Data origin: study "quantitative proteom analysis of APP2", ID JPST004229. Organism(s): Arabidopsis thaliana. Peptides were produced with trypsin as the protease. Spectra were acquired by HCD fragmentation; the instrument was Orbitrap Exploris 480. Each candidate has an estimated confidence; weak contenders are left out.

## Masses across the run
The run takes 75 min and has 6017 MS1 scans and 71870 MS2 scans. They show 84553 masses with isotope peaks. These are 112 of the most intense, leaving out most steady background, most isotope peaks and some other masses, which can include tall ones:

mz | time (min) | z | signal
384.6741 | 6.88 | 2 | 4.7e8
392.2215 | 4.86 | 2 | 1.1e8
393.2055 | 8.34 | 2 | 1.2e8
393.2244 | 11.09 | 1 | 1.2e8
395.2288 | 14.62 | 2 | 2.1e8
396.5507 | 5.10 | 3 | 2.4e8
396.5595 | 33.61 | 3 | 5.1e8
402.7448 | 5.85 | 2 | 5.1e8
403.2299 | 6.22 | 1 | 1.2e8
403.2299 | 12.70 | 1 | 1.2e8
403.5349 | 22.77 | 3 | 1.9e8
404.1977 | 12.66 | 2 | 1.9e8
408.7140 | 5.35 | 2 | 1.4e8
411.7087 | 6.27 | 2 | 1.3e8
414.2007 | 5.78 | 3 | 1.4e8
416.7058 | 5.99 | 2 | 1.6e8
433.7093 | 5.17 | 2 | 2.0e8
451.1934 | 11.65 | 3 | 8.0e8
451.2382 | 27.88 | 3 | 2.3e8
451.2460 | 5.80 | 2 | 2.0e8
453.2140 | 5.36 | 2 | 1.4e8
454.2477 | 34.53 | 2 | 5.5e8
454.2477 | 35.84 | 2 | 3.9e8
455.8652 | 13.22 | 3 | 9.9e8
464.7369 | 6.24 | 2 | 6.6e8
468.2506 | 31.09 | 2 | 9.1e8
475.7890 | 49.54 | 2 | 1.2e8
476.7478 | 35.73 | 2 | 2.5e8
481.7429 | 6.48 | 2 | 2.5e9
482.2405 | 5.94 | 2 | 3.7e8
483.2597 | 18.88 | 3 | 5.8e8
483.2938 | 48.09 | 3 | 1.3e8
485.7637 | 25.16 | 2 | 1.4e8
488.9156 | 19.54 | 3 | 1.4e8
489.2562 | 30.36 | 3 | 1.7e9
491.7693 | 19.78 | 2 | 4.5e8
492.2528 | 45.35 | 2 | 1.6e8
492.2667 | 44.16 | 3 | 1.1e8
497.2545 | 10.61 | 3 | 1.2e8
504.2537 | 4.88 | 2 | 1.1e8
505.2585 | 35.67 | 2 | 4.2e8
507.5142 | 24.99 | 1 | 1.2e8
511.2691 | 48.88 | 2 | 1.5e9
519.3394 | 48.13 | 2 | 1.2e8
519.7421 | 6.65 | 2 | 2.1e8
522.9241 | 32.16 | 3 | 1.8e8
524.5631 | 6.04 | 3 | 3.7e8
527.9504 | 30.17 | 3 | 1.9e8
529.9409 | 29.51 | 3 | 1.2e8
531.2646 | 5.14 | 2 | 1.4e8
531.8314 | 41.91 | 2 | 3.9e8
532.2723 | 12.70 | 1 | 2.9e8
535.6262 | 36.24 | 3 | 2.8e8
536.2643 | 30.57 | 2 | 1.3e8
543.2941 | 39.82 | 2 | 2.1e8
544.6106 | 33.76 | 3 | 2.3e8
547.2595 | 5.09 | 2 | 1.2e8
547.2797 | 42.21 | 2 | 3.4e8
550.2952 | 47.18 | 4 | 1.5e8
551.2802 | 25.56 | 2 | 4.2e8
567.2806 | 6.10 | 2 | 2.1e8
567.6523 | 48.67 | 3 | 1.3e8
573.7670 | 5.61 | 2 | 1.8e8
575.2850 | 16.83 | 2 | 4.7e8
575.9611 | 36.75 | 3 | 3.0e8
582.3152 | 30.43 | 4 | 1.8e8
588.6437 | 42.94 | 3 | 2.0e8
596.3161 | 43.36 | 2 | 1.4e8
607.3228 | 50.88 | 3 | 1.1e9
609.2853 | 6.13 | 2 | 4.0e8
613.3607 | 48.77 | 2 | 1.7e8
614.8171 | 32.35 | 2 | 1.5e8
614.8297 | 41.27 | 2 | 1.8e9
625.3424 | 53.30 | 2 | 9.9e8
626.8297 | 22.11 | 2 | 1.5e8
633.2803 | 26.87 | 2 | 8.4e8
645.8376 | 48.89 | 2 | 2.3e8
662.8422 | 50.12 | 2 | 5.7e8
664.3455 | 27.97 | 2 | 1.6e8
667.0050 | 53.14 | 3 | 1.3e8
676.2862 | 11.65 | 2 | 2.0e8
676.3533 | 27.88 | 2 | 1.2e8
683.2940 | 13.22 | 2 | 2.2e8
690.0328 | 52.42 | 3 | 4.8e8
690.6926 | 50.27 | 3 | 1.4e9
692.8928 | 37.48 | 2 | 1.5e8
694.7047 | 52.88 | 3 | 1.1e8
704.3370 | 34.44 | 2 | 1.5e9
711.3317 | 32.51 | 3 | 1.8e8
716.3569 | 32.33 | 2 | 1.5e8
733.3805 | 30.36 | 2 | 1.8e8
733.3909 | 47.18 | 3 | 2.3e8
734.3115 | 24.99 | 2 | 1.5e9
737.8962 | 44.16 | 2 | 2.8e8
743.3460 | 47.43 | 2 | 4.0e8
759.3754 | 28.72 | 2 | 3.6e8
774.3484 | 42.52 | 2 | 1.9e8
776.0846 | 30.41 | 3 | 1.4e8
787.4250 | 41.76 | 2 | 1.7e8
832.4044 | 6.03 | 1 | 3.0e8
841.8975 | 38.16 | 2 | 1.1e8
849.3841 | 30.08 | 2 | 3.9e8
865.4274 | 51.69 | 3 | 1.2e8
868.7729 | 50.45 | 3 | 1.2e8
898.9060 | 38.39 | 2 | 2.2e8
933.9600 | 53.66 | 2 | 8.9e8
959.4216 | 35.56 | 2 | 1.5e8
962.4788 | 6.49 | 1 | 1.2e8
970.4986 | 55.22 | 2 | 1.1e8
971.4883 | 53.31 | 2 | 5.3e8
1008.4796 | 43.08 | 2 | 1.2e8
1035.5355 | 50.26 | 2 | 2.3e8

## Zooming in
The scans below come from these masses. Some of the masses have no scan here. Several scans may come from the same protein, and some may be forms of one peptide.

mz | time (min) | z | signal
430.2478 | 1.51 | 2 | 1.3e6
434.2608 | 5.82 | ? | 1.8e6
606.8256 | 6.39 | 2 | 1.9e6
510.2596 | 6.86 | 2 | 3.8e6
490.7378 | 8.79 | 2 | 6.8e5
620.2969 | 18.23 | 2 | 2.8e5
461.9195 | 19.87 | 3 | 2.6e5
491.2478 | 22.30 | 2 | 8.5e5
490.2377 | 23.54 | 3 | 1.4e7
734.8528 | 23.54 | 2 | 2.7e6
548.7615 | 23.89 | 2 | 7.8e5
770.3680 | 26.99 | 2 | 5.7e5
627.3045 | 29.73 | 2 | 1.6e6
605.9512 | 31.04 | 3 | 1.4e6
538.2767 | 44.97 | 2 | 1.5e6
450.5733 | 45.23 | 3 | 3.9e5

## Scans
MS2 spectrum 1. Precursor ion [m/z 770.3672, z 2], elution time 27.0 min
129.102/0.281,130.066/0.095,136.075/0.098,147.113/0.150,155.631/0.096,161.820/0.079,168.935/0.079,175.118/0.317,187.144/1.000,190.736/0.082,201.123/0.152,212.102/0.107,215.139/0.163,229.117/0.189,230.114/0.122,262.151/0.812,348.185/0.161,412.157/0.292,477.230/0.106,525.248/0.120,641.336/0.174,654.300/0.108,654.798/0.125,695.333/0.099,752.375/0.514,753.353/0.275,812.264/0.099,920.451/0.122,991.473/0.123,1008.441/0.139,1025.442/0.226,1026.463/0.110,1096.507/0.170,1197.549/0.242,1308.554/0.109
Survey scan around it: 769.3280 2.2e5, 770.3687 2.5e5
Candidate peptides: {"TIQTATNDFAESNK": "confident"}
Protein: Cysteine-rich receptor-like protein kinase 8 (CRK8, O65468) (or a close relative)
Ions assigned: 129.102 [y1-H2O], 147.113 [y1], 187.144 [a2], 215.139 [b2], 348.185 [y3], 477.230 [y4], 654.300 [y12-H2O++], 654.798 [y12-NH3++], 695.333 [y6], 1008.441 [y9-NH3], 1025.442 [y9], 1096.507 [y10], 1197.549 [y11], 1308.554 [y12-NH3]

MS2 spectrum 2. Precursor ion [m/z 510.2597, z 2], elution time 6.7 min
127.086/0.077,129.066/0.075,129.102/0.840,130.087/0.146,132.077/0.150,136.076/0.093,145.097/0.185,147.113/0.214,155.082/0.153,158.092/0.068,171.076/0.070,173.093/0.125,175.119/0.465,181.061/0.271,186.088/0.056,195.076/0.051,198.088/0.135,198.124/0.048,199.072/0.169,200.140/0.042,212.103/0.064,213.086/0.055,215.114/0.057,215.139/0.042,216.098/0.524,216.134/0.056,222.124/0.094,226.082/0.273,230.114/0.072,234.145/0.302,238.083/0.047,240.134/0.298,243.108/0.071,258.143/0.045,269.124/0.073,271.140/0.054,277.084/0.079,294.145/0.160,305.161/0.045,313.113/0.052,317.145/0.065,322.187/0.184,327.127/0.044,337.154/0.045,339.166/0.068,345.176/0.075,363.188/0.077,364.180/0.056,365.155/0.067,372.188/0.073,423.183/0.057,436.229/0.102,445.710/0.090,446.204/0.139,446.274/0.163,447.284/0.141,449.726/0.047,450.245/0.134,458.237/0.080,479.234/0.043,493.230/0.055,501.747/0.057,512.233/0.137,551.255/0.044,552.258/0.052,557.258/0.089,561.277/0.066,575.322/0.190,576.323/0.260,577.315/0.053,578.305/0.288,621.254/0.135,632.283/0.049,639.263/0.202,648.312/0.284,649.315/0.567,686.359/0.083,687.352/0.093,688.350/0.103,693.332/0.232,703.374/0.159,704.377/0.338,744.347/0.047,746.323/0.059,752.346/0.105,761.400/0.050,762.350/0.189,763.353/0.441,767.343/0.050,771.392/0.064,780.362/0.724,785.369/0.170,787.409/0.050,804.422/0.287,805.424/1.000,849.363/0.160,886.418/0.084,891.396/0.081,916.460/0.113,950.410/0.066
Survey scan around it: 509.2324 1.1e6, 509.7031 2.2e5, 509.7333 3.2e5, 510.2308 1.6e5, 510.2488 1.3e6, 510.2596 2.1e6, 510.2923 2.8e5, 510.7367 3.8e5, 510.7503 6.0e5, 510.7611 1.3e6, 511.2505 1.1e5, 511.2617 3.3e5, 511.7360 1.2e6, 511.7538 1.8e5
Candidate peptides: {"SQTQESAIR": "confident"}
Protein: ATP-dependent Clp protease proteolytic subunit 4, chloroplastic (CLPP4, Q94B60)
Ions assigned: 158.092 [y1-NH3], 175.119 [y1], 198.088 [b2-H2O], 199.072 [b2-NH3], 216.098 [b2], 317.145 [b3], 446.274 [y4], 458.237 [y8-NH3++], 501.747 [p-NH3++], 575.322 [y5], 703.374 [y6], 804.422 [y7]

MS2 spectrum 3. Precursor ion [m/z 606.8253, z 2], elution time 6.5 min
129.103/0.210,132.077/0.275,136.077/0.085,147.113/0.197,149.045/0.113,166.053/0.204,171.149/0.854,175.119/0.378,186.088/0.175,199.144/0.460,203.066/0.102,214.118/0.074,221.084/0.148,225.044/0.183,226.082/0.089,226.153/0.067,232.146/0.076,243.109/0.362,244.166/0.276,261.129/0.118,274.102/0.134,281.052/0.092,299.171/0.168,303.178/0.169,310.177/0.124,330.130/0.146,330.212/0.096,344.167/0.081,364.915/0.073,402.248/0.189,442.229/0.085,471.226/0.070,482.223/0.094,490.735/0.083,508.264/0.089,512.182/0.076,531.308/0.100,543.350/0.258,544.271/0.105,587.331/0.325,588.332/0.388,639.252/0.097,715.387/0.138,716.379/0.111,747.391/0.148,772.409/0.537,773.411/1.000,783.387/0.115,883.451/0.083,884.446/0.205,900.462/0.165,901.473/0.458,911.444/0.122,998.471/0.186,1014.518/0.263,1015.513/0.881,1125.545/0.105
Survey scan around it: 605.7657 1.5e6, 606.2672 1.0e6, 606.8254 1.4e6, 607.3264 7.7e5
Candidate peptides: {"VVNQGQGQVQR": "confident"}
Protein: Calmodulin-like protein 12 (CML12, P25071)
Ions assigned: 171.149 [a2], 175.119 [y1], 199.144 [b2], 243.109 [int GQG], 303.178 [y2], 402.248 [y3], 442.229 [y8-NH3++], 587.331 [y5], 715.387 [y6], 772.409 [y7], 883.451 [y8-NH3], 900.462 [y8], 1014.518 [y9]

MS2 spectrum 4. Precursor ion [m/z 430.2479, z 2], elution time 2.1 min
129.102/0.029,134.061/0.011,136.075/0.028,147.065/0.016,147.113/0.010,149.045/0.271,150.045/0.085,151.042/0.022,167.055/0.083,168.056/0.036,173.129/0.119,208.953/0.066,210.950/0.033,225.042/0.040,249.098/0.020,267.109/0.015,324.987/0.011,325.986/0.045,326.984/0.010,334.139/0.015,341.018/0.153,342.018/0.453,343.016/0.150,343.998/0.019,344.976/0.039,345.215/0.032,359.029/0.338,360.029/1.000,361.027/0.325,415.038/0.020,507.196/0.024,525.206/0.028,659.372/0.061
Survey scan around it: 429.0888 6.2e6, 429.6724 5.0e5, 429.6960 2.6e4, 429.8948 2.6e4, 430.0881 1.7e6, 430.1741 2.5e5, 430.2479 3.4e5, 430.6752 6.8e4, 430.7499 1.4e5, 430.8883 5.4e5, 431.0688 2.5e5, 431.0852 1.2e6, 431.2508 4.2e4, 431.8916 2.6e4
Candidate peptides: {"SIGEKPTK": "probable"}
Protein: Calmodulin-like protein 12 (CML12, P25071)
Ions assigned: 129.102 [y1-H2O], 147.113 [y1], 173.129 [a2], 345.215 [y3], 659.372 [y6]

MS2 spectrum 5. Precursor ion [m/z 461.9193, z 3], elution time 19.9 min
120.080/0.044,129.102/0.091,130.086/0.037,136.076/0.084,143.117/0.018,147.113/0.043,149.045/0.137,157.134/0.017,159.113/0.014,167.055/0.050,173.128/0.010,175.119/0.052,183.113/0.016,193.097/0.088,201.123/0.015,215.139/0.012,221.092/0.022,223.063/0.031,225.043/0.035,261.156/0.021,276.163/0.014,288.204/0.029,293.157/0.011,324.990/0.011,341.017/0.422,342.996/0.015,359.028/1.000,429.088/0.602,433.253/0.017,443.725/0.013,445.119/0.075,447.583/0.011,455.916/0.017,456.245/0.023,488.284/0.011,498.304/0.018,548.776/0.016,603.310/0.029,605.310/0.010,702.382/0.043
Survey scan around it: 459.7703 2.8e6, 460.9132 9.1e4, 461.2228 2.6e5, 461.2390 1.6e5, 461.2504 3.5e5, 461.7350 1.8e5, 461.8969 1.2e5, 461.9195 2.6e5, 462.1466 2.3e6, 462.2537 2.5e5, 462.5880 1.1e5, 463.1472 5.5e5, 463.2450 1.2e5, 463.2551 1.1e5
Candidate peptides: none found

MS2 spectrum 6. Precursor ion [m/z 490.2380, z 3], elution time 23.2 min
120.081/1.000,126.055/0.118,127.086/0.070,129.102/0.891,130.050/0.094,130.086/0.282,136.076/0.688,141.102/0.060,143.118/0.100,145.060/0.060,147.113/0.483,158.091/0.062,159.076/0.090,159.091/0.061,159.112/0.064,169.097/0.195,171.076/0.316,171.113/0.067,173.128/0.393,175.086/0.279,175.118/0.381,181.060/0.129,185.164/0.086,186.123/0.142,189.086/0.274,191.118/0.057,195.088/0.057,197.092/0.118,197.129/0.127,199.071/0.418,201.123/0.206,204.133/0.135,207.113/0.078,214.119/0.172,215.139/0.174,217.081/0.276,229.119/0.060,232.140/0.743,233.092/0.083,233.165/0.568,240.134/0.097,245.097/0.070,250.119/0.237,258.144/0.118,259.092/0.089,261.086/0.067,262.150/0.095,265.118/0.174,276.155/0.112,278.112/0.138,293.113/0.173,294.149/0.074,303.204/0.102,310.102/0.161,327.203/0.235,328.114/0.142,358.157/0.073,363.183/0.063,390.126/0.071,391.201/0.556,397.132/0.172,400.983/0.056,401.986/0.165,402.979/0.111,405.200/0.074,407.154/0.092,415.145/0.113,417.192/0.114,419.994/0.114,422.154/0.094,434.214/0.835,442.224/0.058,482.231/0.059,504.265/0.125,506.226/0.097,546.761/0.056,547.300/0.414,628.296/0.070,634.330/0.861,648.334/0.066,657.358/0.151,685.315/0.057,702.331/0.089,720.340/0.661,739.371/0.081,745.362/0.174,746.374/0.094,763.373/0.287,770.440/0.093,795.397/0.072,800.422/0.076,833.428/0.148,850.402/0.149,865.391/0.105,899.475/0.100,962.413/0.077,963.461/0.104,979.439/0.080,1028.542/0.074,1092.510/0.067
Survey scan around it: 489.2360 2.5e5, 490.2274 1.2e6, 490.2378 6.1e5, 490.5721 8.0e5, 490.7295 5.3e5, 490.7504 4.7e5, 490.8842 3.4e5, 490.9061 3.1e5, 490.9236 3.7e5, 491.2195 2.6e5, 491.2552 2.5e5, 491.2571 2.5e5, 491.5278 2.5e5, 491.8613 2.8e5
Candidate peptides: {"VNYEEISKDPM[Oxidation]K": "confident"}
Protein: ATP-dependent Clp protease proteolytic subunit 4, chloroplastic (CLPP4, Q94B60)
Ions assigned: 129.102 [y1-H2O], 130.086 [y1-NH3], 136.076 [Y immonium], 147.113 [y1], 186.123 [a2], 197.092 [b2-NH3], 214.119 [b2], 294.149 [y2], 327.203 [y3-CH4SO], 391.201 [y3], 407.154 [int NYE], 422.154 [int YEE], 506.226 [b4], 546.761 [y9++], 628.296 [y10++], 634.330 [y5], 657.358 [y6-CH4SO], 685.315 [y11++], 770.440 [y7-CH4SO], 963.461 [b8], 1092.510 [y9]
Probable second peptide in the scan: FISEVEEK, 2+, precursor 490.75. Ions: 276.155 [y2], 405.200 [y3], 504.265 [y4], 720.340 [y6], 833.428 [y7]

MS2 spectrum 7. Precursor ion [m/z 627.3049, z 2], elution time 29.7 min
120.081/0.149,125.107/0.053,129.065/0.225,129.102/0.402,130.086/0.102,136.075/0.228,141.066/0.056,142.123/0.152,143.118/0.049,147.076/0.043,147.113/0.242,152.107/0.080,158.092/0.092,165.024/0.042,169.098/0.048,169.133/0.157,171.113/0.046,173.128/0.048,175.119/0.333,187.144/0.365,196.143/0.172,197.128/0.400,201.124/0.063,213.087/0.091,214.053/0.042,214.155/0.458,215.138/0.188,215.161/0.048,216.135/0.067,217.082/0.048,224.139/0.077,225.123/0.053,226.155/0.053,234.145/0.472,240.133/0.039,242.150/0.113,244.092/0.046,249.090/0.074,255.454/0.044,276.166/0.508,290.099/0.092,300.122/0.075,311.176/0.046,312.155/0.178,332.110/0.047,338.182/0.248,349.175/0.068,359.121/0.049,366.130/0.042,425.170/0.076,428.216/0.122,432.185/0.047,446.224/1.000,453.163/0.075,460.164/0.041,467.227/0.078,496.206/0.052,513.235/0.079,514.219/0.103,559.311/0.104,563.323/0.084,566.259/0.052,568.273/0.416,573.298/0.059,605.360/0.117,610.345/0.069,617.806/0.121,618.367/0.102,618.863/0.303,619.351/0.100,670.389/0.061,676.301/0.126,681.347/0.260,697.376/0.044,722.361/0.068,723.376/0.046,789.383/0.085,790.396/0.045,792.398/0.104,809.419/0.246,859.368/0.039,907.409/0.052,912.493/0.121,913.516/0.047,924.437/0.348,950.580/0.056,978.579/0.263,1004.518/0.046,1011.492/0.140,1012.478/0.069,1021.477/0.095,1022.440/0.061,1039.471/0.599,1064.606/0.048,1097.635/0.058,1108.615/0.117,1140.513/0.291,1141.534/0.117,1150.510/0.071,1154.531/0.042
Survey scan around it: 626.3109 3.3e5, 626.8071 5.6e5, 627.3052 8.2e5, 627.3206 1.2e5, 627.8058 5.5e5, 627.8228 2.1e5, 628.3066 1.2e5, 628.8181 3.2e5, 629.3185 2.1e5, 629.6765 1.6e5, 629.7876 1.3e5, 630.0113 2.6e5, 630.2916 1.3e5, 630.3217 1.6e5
Candidate peptides: {"LTDDQITEYR": "confident"}
Protein: Calmodulin-like protein 12 (CML12, P25071)
Ions assigned: 136.075 [Y immonium], 158.092 [y1-NH3], 175.119 [y1], 187.144 [a2], 197.128 [b2-H2O], 215.138 [b2], 312.155 [b3-H2O], 332.110 [int TDD], 338.182 [y2], 359.121 [int DDQ], 460.164 [int TDDQ], 467.227 [y3], 568.273 [y4], 681.347 [y5], 792.398 [y6-NH3], 809.419 [y6], 907.409 [y7-NH3], 924.437 [y7], 1021.477 [y8-H2O], 1022.440 [y8-NH3], 1039.471 [y8], 1140.513 [y9]

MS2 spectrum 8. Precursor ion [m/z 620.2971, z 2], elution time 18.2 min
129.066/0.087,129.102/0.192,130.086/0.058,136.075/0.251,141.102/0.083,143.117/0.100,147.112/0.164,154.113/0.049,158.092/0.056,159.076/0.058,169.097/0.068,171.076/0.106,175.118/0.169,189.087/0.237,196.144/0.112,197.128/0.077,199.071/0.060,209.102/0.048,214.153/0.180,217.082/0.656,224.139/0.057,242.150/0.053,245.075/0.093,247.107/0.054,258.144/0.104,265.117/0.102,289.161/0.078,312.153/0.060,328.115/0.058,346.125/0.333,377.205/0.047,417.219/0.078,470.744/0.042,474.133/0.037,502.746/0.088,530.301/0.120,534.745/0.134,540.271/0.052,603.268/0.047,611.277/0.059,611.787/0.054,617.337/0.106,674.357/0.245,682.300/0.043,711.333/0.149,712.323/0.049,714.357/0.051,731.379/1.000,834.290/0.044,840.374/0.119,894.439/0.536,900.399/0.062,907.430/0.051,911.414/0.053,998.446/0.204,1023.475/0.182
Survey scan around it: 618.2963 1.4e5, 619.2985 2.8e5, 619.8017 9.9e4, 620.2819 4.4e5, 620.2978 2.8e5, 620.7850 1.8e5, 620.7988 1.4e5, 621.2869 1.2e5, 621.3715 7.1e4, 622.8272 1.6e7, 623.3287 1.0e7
Candidate peptides: {"QLSAEGNYTEK": "confident"}
Protein: DNAJ heat shock N-terminal domain-containing protein (At1g21080, F4HWD5)
Ions assigned: 129.102 [y1-H2O], 130.086 [y1-NH3], 136.075 [Y immonium], 147.112 [y1], 214.153 [a2], 224.139 [b2-H2O], 242.150 [b2], 258.144 [y2-H2O], 312.153 [b3-NH3], 377.205 [y3], 540.271 [y4], 611.787 [p-NH3++], 711.333 [y6], 840.374 [y7], 911.414 [y8], 998.446 [y9]
Probable second peptide in the scan: TDEYGGSLQNR, 2+, precursor 620.28. Ions: 175.118 [y1], 217.082 [b2], 289.161 [y2], 346.125 [b3], 417.219 [y3], 617.337 [y5], 674.357 [y6], 731.379 [y7]

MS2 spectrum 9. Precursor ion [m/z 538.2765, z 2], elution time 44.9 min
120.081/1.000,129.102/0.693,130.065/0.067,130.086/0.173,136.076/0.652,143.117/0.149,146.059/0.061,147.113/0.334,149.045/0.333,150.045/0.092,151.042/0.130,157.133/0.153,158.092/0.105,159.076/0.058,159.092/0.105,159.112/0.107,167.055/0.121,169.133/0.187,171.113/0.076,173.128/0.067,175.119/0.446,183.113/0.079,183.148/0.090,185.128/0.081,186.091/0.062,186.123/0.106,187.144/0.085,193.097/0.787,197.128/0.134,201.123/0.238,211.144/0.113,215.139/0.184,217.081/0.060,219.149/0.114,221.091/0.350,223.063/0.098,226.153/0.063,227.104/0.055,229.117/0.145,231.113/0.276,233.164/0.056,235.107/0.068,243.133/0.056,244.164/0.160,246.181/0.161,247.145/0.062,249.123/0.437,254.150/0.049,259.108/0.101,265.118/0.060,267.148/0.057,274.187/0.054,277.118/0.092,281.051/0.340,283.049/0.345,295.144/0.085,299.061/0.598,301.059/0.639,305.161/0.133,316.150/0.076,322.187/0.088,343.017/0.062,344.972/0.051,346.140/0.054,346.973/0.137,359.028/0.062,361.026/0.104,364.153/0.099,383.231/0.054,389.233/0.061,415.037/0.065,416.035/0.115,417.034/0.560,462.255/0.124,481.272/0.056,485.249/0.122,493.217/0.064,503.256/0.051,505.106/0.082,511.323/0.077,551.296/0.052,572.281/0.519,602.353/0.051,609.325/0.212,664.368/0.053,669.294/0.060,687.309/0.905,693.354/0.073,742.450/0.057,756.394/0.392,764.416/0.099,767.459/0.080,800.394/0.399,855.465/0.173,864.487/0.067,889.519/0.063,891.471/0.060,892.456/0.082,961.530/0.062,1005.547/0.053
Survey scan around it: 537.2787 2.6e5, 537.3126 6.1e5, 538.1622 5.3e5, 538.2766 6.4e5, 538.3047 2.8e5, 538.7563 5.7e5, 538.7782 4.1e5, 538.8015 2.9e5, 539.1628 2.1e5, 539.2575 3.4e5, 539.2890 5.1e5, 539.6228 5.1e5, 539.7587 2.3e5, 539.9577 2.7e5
Candidate peptides: {"GYVFFSEVK": "confident"}
Protein: Tetrapyrrole-binding protein, chloroplastic (GUN4, Q9LX31)
Ions assigned: 120.081 [F immonium], 129.102 [y1-H2O], 130.086 [y1-NH3], 136.076 [Y immonium], 147.113 [y1], 193.097 [a2], 221.091 [b2], 246.181 [y2], 316.150 [int SEV], 346.140 [int FSE-H2O], 364.153 [int FSE], 462.255 [y4], 609.325 [y5], 756.394 [y6], 855.465 [y7]
Probable second peptide in the scan: EFIDSYFR, 2+, precursor 538.76. Ions: 175.119 [y1], 277.118 [b2], 322.187 [y2], 485.249 [y3], 572.281 [y4], 687.309 [y5], 800.394 [y6]

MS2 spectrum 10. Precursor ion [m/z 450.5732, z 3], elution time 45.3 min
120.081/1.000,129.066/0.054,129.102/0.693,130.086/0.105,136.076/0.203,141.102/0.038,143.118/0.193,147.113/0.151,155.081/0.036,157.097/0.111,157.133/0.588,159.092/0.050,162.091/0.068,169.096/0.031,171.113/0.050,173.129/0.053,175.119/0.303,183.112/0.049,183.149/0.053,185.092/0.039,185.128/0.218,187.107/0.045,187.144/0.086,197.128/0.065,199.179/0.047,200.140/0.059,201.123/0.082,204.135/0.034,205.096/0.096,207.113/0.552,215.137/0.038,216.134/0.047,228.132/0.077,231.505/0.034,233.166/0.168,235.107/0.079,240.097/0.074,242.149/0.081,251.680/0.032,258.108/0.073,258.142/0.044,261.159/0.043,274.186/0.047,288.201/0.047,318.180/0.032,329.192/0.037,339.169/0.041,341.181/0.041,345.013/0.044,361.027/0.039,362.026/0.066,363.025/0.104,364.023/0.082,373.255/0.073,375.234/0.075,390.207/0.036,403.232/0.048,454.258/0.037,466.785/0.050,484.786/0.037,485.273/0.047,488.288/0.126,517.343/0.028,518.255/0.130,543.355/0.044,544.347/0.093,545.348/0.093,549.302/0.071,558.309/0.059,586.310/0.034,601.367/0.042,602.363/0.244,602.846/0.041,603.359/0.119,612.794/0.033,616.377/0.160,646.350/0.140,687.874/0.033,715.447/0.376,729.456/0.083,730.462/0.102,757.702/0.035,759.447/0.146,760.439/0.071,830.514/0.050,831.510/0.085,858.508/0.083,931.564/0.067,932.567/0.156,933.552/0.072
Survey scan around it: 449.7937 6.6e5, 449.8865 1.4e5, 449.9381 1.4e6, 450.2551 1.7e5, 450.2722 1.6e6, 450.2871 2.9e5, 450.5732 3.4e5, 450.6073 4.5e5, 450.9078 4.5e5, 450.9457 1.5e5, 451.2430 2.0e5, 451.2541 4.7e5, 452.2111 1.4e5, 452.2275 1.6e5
Candidate peptides: {"SFEQVLKDIDR": "confident"}
Protein: ATP-dependent Clp protease proteolytic subunit 4, chloroplastic (CLPP4, Q94B60)
Ions assigned: 120.081 [F immonium], 175.119 [y1], 207.113 [a2], 235.107 [b2], 403.232 [y3], 484.786 [y8-H2O++], 485.273 [y8-NH3++], 518.255 [y4], 549.302 [y9-H2O++], 558.309 [y9++], 646.350 [y5], 759.447 [y6], 858.508 [y7]

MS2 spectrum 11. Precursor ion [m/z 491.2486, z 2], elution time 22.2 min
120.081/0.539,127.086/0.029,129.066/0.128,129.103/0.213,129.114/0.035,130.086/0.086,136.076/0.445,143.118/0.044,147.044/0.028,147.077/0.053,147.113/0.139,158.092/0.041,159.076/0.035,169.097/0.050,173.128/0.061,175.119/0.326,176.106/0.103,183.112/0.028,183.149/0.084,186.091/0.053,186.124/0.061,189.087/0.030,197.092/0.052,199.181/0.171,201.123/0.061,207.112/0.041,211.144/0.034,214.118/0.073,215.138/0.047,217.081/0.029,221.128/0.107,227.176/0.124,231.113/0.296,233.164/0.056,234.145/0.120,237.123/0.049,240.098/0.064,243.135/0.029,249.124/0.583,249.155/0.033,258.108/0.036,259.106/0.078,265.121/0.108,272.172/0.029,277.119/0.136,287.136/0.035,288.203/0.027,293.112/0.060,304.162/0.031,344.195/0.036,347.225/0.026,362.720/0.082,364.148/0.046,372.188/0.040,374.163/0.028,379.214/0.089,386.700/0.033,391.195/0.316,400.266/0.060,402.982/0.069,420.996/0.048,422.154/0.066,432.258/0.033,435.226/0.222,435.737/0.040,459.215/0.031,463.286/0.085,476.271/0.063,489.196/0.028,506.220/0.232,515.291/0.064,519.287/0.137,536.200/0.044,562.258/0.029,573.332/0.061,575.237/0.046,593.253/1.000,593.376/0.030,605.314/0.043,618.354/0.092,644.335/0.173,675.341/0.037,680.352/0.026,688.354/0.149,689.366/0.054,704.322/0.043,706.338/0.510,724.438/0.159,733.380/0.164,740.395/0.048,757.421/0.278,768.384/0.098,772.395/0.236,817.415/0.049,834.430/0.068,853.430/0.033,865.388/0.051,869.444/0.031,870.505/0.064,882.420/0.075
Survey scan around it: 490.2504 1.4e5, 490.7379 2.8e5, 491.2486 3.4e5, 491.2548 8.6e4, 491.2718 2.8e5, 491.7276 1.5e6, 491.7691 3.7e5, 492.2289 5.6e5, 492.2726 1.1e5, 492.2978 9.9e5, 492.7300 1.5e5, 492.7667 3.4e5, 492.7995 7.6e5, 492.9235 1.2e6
Relative to scan 6, this peptide measures about 487.21 Da lighter. Shared peaks include scan 6's b2, b4 and y1. Moved by the same mass: scan 6's y9 to 605.314 (y5 here).
Candidate peptides: {"VNYEEISK": "probable"}
Protein: ATP-dependent Clp protease proteolytic subunit 4, chloroplastic (CLPP4, Q94B60)
Ions assigned: 129.103 [y1-H2O], 130.086 [y1-NH3], 136.076 [Y immonium], 147.113 [y1], 186.124 [a2], 197.092 [b2-NH3], 214.118 [b2], 234.145 [y2], 347.225 [y3], 476.271 [y4], 489.196 [b4-NH3], 506.220 [b4], 605.314 [y5], 768.384 [y6], 865.388 [y7-NH3], 882.420 [y7]
Probable second peptide in the scan: LPPIQSGDR, 2+, precursor 491.77. Ions: 175.119 [y1], 211.144 [b2], 562.258 [y5], 675.341 [y6], 772.395 [y7], 869.444 [y8]

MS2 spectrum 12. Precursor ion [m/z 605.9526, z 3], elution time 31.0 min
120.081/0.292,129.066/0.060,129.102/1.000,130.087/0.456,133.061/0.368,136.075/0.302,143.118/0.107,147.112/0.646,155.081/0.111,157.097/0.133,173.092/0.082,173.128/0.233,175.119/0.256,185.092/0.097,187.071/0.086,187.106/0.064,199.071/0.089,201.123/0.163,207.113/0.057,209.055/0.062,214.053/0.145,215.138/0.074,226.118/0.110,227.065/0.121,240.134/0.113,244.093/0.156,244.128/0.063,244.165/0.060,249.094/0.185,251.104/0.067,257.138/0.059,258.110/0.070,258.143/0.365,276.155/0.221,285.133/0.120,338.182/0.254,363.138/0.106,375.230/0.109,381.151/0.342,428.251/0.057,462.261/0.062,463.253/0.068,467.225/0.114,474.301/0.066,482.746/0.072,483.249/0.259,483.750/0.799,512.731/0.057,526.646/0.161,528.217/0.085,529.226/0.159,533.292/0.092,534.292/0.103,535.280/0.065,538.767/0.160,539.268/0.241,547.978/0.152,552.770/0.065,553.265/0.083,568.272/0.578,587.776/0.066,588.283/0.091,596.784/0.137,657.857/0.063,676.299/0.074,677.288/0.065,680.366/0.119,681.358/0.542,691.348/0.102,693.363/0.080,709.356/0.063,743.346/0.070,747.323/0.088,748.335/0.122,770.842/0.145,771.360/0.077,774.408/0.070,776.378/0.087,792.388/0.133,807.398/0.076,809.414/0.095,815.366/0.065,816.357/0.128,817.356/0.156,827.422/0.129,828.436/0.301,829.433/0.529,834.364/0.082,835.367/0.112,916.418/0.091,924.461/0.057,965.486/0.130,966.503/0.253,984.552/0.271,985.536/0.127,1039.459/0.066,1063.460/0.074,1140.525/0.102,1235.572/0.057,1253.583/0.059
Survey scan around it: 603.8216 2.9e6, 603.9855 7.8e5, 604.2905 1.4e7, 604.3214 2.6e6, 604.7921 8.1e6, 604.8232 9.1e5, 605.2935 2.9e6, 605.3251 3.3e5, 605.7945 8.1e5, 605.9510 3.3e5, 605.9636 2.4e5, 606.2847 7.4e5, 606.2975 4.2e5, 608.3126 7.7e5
Against scan 7, this peptide measures about 562.24 Da heavier. The peaks in common include scan 7's y1, y2, y3, y4, y5, y6, y8 and y9.
Candidate peptides: {"TM[Oxidation]ADKLTDDQITEYR": "confident"}
Protein: Calmodulin-like protein 12 (CML12, P25071)
Ions assigned: 136.075 [Y immonium], 175.119 [y1], 185.092 [b2-CH4SO], 249.094 [b2], 338.182 [y2], 467.225 [y3], 568.272 [y4], 681.358 [y5], 691.348 [y11++], 792.388 [y6-NH3], 809.414 [y6], 1039.459 [y8], 1140.525 [y9], 1235.572 [y10-H2O], 1253.583 [y10]

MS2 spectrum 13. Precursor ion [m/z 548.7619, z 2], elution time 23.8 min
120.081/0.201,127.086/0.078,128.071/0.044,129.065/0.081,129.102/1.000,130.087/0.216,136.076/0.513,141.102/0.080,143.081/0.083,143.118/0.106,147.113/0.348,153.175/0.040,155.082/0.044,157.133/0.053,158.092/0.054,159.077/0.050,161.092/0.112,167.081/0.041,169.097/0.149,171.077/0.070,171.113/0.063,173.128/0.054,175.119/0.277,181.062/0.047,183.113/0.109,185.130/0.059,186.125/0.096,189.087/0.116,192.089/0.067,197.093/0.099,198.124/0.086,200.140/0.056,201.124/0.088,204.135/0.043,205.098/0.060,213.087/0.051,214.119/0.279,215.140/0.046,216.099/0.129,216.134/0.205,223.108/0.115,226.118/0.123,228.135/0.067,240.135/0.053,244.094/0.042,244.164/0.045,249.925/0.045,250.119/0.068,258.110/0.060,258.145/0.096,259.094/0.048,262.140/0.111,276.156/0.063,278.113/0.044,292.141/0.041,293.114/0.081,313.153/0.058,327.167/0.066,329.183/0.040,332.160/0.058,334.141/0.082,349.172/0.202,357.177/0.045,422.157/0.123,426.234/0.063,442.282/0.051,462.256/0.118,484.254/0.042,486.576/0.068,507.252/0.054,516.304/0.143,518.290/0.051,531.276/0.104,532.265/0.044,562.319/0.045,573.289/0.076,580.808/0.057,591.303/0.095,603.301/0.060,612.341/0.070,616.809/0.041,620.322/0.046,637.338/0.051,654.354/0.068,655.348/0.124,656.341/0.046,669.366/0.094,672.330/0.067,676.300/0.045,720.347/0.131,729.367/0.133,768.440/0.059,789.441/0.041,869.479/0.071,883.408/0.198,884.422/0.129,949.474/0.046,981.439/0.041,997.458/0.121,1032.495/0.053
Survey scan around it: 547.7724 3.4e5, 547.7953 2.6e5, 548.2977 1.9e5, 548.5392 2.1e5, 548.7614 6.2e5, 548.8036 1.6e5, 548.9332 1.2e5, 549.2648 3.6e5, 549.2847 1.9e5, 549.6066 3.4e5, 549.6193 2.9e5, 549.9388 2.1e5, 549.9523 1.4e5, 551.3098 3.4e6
Against scan 11, this peptide measures about 115.03 Da heavier. Recurring here: scan 11's b2. Shifted by that mass: scan 11's y1 to 262.140 (y2 here), y2 to 349.172 (y3 here), y3 to 462.256 (y4 here), y4 to 591.303 (y5 here), y5 to 720.347 (y6 here).
Candidate peptides: {"VNYEEISKD": "confident"}
Protein: ATP-dependent Clp protease proteolytic subunit 4, chloroplastic (CLPP4, Q94B60)
Ions assigned: 136.076 [Y immonium], 186.125 [a2], 197.093 [b2-NH3], 214.119 [b2], 262.140 [y2], 349.172 [y3], 422.157 [int YEE], 462.256 [y4], 573.289 [y5-H2O], 591.303 [y5], 720.347 [y6], 883.408 [y7], 997.458 [y8]

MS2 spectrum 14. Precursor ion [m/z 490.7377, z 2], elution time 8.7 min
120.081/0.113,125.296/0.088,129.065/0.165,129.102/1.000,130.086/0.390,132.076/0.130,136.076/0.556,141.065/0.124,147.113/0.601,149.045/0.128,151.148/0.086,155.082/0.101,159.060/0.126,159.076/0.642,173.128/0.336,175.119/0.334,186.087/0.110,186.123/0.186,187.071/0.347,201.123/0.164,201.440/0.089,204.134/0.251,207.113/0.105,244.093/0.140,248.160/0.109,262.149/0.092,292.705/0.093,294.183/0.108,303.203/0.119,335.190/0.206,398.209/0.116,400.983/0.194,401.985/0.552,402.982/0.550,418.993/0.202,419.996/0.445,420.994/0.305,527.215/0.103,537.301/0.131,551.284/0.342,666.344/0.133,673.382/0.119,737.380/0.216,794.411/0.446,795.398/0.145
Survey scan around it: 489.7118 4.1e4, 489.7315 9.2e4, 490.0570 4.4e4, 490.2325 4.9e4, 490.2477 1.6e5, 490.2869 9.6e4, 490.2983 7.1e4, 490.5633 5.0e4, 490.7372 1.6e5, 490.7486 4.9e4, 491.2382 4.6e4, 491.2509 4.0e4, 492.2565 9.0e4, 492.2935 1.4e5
Candidate peptides: {"DAGAEDKFK": "confident"}
Protein: Uncharacterized protein (C24_LOCUS20762, A0A5S9Y0X2)
Ions assigned: 120.081 [F immonium], 129.102 [y1-H2O], 130.086 [y1-NH3], 147.113 [y1], 159.076 [a2], 187.071 [b2], 244.093 [b3], 294.183 [y2], 537.301 [y4], 666.344 [y5], 737.380 [y6], 794.411 [y7]

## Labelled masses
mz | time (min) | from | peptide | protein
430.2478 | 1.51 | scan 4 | SIGEKPTK | CML12
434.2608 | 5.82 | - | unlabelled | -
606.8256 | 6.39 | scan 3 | VVNQGQGQVQR | CML12
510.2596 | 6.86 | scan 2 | SQTQESAIR | CLPP4
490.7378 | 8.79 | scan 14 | DAGAEDKFK | Uncharacterized protein (A0A5S9Y0X2)
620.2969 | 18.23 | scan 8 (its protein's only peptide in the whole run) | QLSAEGNYTEK | DNAJ heat shock N-terminal domain-containing protein (F4HWD5) (rests on one peptide)
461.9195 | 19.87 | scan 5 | unlabelled | -
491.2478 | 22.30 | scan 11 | VNYEEISK | CLPP4
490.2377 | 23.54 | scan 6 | VNYEEISKDPM[Oxidation]K | CLPP4
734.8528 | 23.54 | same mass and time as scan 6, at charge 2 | VNYEEISKDPM[Oxidation]K | CLPP4
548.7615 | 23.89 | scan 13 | VNYEEISKD | CLPP4
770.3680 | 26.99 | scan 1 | TIQTATNDFAESNK | CRK8 (or a close relative)
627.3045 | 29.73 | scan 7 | LTDDQITEYR | CML12
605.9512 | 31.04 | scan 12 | TM[Oxidation]ADKLTDDQITEYR | CML12
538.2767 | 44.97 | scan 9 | GYVFFSEVK | GUN4
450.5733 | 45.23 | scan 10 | SFEQVLKDIDR | CLPP4

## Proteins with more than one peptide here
- Scans 2, 6, 10, 11 and 13: 5 peptides of ATP-dependent Clp protease proteolytic subunit 4, chloroplastic (CLPP4, Q94B60). These scans cover residues 66-74, 221-231 and 269-280 of its 292 residues.
- Scans 3, 4, 7 and 12: 4 peptides of Calmodulin-like protein 12 (CML12, P25071). These scans cover residues 5-14, 39-46, 89-103 and 268-278 of its 324 residues.